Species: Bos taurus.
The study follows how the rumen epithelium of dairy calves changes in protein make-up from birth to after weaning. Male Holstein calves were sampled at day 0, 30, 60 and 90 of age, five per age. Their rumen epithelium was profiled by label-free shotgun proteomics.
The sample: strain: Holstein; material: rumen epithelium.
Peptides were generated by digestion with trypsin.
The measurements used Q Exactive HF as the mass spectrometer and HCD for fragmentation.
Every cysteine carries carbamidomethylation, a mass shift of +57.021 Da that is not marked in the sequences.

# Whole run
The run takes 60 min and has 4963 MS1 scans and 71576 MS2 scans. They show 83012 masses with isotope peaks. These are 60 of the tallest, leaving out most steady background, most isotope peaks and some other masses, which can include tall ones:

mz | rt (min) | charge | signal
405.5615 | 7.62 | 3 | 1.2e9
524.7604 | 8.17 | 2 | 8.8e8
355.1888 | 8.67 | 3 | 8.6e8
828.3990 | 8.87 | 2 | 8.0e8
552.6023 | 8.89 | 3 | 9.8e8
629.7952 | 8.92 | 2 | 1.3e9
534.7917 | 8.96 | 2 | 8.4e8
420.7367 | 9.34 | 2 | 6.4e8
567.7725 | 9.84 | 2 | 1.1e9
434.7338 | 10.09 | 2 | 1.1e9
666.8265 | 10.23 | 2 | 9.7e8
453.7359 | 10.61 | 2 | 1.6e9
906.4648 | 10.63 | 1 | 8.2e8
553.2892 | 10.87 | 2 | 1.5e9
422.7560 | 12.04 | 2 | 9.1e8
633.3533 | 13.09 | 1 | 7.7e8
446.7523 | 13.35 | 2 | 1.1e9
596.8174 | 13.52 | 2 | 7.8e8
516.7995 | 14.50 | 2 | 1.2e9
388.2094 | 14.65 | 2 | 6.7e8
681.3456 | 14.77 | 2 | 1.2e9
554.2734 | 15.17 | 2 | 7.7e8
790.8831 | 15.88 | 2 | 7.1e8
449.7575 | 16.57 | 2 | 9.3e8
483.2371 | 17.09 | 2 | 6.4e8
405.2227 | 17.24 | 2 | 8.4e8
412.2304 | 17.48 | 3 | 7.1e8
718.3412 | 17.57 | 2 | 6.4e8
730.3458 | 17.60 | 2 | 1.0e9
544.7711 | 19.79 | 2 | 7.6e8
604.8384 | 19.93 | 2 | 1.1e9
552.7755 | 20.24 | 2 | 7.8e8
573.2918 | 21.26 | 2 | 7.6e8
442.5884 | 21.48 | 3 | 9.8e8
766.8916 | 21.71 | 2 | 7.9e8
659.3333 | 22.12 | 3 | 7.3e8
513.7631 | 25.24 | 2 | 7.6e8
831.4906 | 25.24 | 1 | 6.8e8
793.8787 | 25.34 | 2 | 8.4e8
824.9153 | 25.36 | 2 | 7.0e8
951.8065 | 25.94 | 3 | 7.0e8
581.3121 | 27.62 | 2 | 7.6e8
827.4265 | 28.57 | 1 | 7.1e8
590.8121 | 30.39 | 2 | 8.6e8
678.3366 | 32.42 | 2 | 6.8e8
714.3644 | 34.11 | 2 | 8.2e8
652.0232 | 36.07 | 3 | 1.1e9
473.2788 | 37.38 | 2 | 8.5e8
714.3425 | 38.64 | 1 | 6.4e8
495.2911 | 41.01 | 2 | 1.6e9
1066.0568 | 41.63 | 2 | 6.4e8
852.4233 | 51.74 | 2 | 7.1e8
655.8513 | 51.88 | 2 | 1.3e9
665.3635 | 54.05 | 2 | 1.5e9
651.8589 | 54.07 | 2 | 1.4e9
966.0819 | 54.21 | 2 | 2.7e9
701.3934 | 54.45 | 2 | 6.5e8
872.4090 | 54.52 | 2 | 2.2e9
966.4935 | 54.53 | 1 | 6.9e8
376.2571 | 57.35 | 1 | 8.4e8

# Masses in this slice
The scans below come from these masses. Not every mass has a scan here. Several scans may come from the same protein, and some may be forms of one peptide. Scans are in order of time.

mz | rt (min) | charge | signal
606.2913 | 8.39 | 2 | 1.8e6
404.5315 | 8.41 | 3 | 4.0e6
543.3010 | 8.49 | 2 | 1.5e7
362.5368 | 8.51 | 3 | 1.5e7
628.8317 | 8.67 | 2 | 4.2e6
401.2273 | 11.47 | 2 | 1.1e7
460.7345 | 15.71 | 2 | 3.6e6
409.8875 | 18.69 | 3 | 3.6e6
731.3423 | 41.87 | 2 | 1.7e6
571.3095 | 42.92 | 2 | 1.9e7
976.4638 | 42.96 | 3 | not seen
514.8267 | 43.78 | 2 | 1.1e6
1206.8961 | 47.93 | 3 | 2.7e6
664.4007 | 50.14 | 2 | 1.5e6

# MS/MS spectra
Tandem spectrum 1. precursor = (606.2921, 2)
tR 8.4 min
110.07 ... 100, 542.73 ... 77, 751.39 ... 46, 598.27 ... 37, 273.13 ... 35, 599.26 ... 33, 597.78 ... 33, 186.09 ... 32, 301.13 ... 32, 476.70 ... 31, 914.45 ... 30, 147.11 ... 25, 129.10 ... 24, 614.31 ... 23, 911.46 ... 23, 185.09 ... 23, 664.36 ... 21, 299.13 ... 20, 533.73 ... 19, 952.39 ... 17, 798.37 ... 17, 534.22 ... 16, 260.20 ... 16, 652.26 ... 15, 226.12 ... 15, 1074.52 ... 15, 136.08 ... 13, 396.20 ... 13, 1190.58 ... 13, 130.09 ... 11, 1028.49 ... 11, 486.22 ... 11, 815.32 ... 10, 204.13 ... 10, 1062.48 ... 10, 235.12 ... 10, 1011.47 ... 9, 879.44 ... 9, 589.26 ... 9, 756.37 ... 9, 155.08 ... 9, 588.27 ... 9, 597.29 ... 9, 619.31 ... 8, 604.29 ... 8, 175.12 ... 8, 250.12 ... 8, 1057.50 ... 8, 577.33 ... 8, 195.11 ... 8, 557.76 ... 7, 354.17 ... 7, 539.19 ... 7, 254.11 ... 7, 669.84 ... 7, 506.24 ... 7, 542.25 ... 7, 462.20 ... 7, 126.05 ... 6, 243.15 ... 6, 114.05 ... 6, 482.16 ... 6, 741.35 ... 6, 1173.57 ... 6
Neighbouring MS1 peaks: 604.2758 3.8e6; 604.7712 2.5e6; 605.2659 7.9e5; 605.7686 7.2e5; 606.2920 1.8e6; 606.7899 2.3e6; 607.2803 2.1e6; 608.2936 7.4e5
Peptide candidates:
#1 HYLGHNDDIK (confidence 0.99)
Source protein: EMAP like 2 (EML2, A0A3Q1LJU5)
Peaks accounted for: 110.07 (immonium H) | 129.10 (y1-H2O) | 130.09 (y1-NH3) | 136.08 (immonium Y) | 147.11 (y1) | 260.20 (y2) | 273.13 (a2) | 301.13 (b2) | 396.20 (b3-H2O) | 476.70 (b8 2+) | 482.16 (HNDD internal) | 597.29 (precursor-H2O 2+) | 597.78 (precursor-NH3 2+) | 604.29 (y5) | 741.35 (y6) | 798.37 (y7) | 911.46 (y8) | 952.39 (b8) | 1057.50 (y9-NH3) | 1074.52 (y9)

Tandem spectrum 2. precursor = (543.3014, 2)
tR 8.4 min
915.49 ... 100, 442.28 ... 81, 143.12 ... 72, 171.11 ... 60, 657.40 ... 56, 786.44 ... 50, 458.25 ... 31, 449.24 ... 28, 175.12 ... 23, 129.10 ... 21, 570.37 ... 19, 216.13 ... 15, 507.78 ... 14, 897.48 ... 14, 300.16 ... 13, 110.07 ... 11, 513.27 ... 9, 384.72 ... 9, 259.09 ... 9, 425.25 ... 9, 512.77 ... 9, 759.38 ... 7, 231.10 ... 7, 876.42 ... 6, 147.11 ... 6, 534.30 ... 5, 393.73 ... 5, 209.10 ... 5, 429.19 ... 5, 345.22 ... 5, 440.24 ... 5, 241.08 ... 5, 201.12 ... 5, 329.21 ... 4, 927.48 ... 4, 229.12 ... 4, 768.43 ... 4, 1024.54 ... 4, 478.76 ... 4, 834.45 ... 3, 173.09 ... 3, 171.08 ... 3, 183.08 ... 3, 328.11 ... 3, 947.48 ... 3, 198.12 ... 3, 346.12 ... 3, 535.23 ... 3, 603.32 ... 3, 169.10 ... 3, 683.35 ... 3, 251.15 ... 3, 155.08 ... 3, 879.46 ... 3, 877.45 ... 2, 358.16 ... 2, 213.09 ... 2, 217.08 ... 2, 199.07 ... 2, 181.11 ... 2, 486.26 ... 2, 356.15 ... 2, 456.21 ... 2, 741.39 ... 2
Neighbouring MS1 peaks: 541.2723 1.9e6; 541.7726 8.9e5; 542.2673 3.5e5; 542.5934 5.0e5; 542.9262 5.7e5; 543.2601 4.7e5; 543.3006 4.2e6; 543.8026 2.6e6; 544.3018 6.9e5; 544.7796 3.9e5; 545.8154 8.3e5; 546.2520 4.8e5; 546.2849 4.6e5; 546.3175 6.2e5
Peptide candidates:
#1 AVEESKPGLR (confidence 0.99)
Source protein: Ribonuclease inhibitor (RNH1, A0AAA9SSX1)
Peaks accounted for: 143.12 (a2) | 155.08 (PG internal) | 171.11 (b2) | 175.12 (y1) | 198.12 (SK-H2O internal) | 199.07 (ES-H2O internal) | 201.12 (VE-CO internal) | 216.13 (SK internal) | 217.08 (ES internal) | 229.12 (VE internal) | 231.10 (EE-CO internal) | 241.08 (EE-H2O internal) | 259.09 (EE internal) | 300.16 (b3) | 328.11 (EES-H2O internal) | 329.21 (y6 2+) | 345.22 (y3) | 346.12 (EES internal) | 358.16 (VEE internal) | 384.72 (y7-H2O 2+) | 393.73 (y7 2+) | 425.25 (y4-NH3) | 429.19 (b4) | 442.28 (y4) | 449.24 (y8-H2O 2+) | 458.25 (y8 2+) | 507.78 (y9 2+) | 534.30 (precursor-H2O 2+) | 570.37 (y5) | 657.40 (y6) | 768.43 (y7-H2O) | 786.44 (y7) | 897.48 (y8-H2O) | 915.49 (y8)

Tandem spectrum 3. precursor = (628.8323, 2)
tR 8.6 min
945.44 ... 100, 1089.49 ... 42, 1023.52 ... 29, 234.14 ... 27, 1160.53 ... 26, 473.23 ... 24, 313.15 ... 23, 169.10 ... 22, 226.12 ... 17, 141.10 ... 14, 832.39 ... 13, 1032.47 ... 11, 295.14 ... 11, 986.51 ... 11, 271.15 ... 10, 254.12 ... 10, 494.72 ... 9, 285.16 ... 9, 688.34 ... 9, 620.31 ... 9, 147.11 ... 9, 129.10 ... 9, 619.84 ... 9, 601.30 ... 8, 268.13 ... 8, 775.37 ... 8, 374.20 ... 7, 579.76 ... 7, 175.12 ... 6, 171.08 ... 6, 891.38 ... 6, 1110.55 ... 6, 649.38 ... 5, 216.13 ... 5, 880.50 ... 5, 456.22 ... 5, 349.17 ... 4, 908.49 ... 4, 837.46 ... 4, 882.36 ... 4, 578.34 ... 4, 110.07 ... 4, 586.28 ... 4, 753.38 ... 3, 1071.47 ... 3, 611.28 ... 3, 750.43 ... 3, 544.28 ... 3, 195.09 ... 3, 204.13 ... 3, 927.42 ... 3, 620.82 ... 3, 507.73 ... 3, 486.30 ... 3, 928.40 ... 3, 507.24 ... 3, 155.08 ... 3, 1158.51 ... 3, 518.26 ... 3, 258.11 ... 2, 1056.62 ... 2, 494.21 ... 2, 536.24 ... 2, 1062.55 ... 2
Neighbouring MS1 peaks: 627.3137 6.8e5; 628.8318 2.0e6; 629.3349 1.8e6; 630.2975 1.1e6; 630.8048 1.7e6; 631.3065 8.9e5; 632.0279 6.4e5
Peptide candidates:
#1 NRPPLATSAN[Deamidated]SK (confidence 0.99)
Source protein: Thymopoietin (TMPO, F1MCA8)
Peaks accounted for: 129.10 (y1-H2O) | 147.11 (y1) | 216.13 (y2-H2O) | 234.14 (y2) | 254.12 (b2-NH3) | 271.15 (b2) | 349.17 (y3) | 507.24 (y5) | 578.34 (b5) | 649.38 (b6) | 750.43 (b7) | 837.46 (b8) | 880.50 (a9) | 908.49 (b9) | 986.51 (y10) | 1023.52 (b10) | 1110.55 (b11)

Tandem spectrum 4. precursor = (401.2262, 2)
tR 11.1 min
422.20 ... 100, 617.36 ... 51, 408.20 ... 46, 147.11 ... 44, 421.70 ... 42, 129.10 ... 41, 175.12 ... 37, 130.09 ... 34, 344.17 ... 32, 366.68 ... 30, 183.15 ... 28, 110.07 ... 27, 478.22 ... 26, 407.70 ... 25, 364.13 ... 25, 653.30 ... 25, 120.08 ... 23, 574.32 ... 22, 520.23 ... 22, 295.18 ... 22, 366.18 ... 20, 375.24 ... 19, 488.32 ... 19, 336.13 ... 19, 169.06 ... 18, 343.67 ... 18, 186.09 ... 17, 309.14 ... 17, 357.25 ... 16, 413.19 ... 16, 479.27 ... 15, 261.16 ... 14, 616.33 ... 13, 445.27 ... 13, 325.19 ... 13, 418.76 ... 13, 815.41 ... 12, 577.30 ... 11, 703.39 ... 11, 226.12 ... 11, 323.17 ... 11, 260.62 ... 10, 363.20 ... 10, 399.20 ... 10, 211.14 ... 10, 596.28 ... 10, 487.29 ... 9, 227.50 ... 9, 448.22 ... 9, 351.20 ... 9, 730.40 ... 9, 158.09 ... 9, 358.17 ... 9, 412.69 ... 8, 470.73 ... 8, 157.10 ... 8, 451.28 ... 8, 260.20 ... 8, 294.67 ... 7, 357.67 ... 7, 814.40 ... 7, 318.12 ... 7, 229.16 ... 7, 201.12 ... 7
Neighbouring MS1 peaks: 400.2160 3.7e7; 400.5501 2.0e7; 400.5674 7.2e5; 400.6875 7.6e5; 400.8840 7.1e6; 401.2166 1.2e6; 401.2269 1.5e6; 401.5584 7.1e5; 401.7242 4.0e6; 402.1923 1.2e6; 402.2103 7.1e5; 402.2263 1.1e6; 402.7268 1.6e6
Peptide candidates:
#1 AGVEALNK (confidence 0.90)
Source protein: 2,4-dienoyl-CoA reductase [(3E)-enoyl-CoA-producing], mitochondrial (DECR1, A0A3Q1LNW7)
Peaks accounted for: 129.10 (y1-H2O) | 130.09 (y1-NH3) | 147.11 (y1) | 261.16 (y2) | 445.27 (y4) | 574.32 (y5) | 730.40 (y7)

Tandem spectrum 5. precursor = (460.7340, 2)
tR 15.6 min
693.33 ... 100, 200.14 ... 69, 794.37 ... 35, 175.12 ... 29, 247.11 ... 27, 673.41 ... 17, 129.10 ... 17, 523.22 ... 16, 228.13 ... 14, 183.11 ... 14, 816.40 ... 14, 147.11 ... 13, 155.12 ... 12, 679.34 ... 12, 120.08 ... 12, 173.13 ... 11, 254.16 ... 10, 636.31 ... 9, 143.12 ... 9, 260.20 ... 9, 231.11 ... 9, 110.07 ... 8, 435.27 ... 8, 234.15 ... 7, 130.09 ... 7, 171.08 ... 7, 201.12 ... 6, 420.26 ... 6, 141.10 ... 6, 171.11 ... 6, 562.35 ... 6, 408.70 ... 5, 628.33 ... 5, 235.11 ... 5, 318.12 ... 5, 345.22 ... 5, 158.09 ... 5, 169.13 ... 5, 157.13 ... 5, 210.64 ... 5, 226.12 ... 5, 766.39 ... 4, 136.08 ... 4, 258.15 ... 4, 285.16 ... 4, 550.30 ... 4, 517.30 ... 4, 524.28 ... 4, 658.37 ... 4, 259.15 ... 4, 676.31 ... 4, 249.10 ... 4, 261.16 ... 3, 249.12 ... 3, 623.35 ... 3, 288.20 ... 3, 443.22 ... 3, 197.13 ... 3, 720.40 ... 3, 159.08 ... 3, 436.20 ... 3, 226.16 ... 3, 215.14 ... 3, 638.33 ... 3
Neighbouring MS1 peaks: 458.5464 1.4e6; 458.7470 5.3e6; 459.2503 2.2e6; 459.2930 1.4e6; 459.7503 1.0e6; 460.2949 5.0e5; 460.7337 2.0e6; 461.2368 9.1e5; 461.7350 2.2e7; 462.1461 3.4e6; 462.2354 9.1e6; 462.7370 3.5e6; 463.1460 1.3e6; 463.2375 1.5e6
Peptide candidates:
#1 NIGLSTCR (confidence 0.99)
Source protein: NmrA-like family domain-containing protein 1 (NMRAL1, Q0VCN1)
Peaks accounted for: 158.09 (y1-NH3) | 175.12 (y1) | 200.14 (a2) | 228.13 (b2) | 285.16 (b3) | 318.12 (y2-NH3) | 436.20 (y3) | 523.22 (y4) | 636.31 (y5) | 676.31 (y6-NH3) | 693.33 (y6)

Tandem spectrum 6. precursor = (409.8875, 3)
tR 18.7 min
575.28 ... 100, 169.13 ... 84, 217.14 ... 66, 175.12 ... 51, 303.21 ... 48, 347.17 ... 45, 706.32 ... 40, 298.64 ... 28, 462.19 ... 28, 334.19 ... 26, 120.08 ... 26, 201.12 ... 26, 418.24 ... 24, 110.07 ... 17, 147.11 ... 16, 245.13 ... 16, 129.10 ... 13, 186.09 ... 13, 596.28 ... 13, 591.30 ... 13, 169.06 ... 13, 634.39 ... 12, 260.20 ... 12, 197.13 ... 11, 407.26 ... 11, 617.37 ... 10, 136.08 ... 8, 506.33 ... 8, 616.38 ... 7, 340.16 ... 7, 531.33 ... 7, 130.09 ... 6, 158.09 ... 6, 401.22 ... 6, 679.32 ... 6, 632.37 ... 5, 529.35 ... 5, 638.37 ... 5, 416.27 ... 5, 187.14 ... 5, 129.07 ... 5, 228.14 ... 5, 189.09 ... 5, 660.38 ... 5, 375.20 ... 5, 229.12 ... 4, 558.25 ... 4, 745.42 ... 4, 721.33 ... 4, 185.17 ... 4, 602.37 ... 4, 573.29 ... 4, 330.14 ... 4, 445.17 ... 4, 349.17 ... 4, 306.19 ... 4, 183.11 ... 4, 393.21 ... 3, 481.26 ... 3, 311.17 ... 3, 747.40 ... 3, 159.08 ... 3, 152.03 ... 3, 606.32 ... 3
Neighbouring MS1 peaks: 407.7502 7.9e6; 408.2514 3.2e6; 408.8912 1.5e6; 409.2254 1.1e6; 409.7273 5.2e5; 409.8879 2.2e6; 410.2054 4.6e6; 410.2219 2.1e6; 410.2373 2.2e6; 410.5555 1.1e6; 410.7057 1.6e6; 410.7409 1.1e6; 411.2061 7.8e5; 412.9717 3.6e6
Peptide candidates:
#1 HESGKGTLR[Deamidated]NK (confidence 0.20)
#2 HESGKGTLRN[Deamidated]K (confidence 0.10)
Source protein: 5-hydroxytryptamine (serotonin) receptor 3C, ionotropic (HTR3C, A0AAA9TUF4), if the peptide is right
Peaks accounted for, assuming the first: 110.07 (immonium H) | 129.10 (y1-H2O) | 130.09 (y1-NH3) | 147.11 (y1) | 298.64 (b6 2+) | 340.16 (b7-H2O 2+) | 349.17 (b7 2+) | 401.22 (y3-NH3) | 418.24 (y3) | 531.33 (y4) | 596.28 (b6) | 632.37 (y5) | 679.32 (b7-H2O)

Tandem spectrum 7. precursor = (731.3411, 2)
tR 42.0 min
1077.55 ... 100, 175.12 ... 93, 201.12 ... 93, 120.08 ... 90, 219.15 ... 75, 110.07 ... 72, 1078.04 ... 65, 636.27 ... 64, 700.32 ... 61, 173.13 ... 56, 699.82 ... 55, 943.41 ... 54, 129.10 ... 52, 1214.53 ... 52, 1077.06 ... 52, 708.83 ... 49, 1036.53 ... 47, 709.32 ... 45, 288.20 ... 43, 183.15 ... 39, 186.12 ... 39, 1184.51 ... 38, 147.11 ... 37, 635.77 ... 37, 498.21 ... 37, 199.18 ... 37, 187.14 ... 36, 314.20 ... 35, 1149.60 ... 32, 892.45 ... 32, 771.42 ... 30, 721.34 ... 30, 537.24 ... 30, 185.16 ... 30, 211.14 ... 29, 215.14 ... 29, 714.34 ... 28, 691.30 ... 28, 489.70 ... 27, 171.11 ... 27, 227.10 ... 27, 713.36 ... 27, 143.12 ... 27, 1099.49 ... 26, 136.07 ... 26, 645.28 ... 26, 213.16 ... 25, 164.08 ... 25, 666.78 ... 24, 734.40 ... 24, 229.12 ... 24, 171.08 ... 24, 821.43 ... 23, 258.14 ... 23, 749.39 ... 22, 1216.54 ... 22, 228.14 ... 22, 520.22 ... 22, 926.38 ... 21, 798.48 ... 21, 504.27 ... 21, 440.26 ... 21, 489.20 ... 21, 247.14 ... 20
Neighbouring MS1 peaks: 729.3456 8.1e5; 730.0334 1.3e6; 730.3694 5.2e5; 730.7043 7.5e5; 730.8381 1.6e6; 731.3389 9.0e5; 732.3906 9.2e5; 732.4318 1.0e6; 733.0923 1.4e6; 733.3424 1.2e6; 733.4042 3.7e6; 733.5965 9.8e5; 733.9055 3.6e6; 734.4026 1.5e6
Peptide candidates:
#1 FVDGVQQYMSMR as its M+1 isotope (confidence 0.70)
Source protein: Sodium/nucleoside cotransporter (SLC28A3, F1MGR1), if the peptide is right
Peaks accounted for: 120.08 (immonium F) | 136.07 (immonium Y) | 175.12 (y1) | 219.15 (a2) | 247.14 (b2) | 926.38 (y7-NH3) | 943.41 (y7) | 1099.49 (y9) | 1214.53 (y10)

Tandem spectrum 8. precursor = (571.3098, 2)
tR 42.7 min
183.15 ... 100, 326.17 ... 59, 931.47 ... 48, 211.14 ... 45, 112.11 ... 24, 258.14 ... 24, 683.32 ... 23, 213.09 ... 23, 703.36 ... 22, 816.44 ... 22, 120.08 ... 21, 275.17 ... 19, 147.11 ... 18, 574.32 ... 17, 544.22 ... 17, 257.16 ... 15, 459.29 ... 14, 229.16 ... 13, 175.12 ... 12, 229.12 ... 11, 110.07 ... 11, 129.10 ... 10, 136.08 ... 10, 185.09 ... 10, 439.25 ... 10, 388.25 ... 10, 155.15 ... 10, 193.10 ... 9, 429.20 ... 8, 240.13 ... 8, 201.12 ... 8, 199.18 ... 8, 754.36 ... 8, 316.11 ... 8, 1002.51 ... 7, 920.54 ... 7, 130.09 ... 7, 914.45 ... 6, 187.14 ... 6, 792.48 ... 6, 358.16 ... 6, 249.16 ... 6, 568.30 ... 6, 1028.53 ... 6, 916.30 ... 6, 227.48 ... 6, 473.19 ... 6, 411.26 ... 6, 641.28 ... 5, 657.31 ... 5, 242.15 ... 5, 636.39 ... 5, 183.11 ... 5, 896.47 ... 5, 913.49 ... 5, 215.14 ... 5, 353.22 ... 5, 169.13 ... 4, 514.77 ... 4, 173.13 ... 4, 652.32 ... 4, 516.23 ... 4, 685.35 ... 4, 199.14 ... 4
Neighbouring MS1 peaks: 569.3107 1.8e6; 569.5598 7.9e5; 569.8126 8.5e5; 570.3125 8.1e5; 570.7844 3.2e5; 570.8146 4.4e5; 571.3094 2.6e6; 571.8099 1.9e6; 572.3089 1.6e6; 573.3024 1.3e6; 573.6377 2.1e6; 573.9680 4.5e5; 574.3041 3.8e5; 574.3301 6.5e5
Peptide candidates:
#1 LPDLYGNPPR (confidence 0.85)
Source protein: Sodium channel protein (SCN5A, F1MHP0)
Peaks accounted for: 136.08 (immonium Y) | 175.12 (y1) | 183.15 (a2) | 185.09 (PD-CO internal) | 211.14 (b2) | 213.09 (PD internal) | 229.12 (DL internal) | 326.17 (b3) | 411.26 (a4) | 439.25 (b4) | 514.77 (y9 2+) | 703.36 (y6) | 816.44 (y7) | 914.45 (y8-NH3) | 931.47 (y8) | 1028.53 (y9)

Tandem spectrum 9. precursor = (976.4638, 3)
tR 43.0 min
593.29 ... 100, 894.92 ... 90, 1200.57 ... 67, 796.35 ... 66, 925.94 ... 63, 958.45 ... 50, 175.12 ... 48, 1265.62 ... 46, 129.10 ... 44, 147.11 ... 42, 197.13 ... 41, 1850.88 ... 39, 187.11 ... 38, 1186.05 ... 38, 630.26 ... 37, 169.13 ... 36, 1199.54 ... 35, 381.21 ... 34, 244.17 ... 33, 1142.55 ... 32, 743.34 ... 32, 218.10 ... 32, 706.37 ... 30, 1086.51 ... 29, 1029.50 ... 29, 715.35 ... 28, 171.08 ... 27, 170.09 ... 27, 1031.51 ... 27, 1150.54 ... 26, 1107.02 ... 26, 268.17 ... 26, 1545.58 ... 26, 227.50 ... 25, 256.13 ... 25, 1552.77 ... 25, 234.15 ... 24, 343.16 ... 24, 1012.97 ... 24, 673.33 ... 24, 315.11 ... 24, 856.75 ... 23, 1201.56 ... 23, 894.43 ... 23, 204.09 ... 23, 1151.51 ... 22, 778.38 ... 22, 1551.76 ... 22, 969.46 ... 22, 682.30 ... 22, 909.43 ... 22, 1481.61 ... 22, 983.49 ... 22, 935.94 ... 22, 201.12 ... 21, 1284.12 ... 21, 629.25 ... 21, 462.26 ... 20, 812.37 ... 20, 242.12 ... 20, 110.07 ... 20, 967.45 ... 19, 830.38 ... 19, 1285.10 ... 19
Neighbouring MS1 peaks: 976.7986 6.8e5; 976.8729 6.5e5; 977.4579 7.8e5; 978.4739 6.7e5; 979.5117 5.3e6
Peptide candidates:
#1 VSSSPVASGMSSPSGGSTVSFSHTLPDFSK (confidence 0.99)
Source protein: Tensin-1 (TNS1, Q9GLM4)
Peaks accounted for: 110.07 (immonium H) | 129.10 (y1-H2O) | 147.11 (y1) | 187.11 (b2) | 234.15 (y2) | 256.13 (b3-H2O) | 268.17 (PVA internal) | 343.16 (b4-H2O) | 381.21 (y3) | 593.29 (y5) | 706.37 (y6) | 715.35 (b8) | 925.94 (y18 2+) | 969.46 (y19 2+) | 1012.97 (y20 2+) | 1031.51 (y9) | 1107.02 (y22 2+) | 1150.54 (y23 2+) | 1186.05 (y24 2+) | 1265.62 (y11) | 1284.12 (y26 2+) | 1552.77 (y14) | 1850.88 (y18)

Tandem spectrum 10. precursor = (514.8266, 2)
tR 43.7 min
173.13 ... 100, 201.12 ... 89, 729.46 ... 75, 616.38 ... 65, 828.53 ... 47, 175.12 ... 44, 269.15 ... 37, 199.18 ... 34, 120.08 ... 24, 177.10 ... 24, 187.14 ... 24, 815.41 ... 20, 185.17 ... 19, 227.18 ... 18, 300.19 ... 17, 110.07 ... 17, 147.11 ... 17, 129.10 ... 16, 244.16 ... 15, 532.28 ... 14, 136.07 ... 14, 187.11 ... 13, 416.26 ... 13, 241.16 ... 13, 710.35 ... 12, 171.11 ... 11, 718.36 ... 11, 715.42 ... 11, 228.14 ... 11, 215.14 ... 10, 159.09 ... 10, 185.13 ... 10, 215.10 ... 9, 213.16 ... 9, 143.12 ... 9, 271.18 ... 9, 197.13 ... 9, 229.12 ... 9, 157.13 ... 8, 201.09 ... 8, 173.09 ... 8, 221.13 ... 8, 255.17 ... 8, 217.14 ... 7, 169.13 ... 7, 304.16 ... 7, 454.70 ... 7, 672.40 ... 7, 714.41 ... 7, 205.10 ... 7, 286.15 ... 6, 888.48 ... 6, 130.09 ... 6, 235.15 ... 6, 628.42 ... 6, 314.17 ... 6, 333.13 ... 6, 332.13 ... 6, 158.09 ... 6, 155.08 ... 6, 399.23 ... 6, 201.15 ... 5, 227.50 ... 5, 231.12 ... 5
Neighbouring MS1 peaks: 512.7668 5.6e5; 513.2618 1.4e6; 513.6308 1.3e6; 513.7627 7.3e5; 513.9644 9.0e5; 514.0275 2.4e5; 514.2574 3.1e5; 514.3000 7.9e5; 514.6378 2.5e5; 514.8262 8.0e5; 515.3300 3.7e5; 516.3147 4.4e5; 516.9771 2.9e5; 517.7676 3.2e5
Peptide candidates:
#1 SLVLTVLQR (confidence 0.95)
Source protein: Importin 4 (IPO4, A0A3Q1N3C7)
Peaks accounted for: 158.09 (y1-NH3) | 173.13 (a2) | 175.12 (y1) | 201.12 (b2) | 286.15 (y2-NH3) | 300.19 (b3) | 399.23 (y3-NH3) | 416.26 (y3) | 616.38 (y5) | 729.46 (y6) | 828.53 (y7)

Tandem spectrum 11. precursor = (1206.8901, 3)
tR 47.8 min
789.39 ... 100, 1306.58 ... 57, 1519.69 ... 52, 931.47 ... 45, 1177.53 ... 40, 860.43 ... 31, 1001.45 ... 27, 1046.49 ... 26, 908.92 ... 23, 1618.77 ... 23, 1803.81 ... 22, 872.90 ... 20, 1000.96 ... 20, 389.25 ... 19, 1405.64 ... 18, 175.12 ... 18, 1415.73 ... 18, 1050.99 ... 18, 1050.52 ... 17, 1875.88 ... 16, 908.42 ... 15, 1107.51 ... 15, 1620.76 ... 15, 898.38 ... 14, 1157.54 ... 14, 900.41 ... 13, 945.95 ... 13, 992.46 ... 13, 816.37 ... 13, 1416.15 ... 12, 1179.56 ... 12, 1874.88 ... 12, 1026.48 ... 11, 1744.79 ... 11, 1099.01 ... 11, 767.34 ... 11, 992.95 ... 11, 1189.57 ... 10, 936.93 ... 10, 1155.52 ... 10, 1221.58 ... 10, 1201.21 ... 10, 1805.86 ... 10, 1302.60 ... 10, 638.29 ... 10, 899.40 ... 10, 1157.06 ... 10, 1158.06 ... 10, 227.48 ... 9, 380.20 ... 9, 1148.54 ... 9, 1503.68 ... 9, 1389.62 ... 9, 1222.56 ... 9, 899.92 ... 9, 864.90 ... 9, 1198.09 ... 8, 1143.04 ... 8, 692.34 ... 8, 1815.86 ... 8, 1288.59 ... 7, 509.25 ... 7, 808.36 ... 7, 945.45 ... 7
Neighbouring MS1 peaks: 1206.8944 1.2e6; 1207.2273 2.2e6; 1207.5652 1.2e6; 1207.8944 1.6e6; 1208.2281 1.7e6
Peptide candidates: unidentified

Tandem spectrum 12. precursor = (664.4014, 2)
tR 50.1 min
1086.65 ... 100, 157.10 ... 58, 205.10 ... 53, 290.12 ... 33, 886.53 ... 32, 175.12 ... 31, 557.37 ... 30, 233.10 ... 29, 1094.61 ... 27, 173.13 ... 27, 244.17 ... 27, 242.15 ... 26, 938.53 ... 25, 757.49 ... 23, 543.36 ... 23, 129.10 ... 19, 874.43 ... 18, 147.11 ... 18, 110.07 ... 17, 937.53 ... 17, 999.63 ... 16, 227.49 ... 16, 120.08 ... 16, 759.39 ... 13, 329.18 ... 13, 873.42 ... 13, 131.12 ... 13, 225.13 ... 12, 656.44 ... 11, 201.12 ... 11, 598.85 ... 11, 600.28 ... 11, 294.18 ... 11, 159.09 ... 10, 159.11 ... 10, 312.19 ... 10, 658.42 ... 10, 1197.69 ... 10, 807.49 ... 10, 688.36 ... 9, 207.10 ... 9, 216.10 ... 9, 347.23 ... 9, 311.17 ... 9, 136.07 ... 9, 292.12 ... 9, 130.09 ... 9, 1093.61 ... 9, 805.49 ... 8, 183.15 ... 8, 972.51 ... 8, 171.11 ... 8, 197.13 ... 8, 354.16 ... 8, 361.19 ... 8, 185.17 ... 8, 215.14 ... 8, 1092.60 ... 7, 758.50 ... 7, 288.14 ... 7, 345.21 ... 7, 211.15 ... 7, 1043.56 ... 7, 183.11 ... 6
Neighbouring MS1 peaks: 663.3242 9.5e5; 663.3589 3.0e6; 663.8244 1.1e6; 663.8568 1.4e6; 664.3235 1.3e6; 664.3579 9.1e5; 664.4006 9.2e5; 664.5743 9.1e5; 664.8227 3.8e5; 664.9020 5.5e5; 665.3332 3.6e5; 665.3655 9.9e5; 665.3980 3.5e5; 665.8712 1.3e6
Peptide candidates:
#1 IQSLETLGVLVR (confidence 0.99)
Source protein: Importin 4 (IPO4, A0A3Q1N3C7)
Peaks accounted for: 175.12 (y1) | 225.13 (b2-NH3) | 242.15 (b2) | 311.17 (b3-H2O) | 329.18 (b3) | 543.36 (y5) | 598.85 (y11-H2O 2+) | 656.44 (y6) | 757.49 (y7) | 886.53 (y8) | 999.63 (y9) | 1086.65 (y10) | 1197.69 (y11-NH3)
Probably co-isolated: TMGVMFTPLTVK, charge 2, m/z 662.85; its peaks: 147.11 (y1) | 233.10 (b2) | 290.12 (b3) | 347.23 (y3) | 557.37 (y5) | 658.42 (y6) | 805.49 (y7)

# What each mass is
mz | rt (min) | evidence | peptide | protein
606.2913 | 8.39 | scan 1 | HYLGHNDDIK | EML2
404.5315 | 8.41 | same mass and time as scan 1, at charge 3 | HYLGHNDDIK | EML2
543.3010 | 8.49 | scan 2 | AVEESKPGLR | RNH1
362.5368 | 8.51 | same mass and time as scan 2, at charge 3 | AVEESKPGLR | RNH1
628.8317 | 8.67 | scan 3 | NRPPLATSAN[Deamidated]SK | TMPO
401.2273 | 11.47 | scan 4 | AGVEALNK | DECR1
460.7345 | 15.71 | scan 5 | NIGLSTCR | NMRAL1
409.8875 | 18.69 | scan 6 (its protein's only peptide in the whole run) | HESGKGTLR[Deamidated]NK (only a guess) | HTR3C, if the peptide is right (rests on one peptide)
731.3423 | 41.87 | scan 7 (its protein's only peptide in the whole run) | FVDGVQQYMSMR as its M+1 isotope (uncertain) | SLC28A3, if the peptide is right (rests on one peptide)
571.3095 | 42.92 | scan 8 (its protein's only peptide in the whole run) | LPDLYGNPPR | SCN5A (rests on one peptide)
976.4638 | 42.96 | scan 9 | VSSSPVASGMSSPSGGSTVSFSHTLPDFSK | TNS1
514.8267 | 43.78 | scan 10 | SLVLTVLQR | IPO4
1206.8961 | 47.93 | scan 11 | not assigned | -
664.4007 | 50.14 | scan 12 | IQSLETLGVLVR | IPO4

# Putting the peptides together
- Scans 10 and 12: 2 peptides of Importin 4 (IPO4, A0A3Q1N3C7). These scans cover residues 82-90 and 542-553 of its 1148 residues.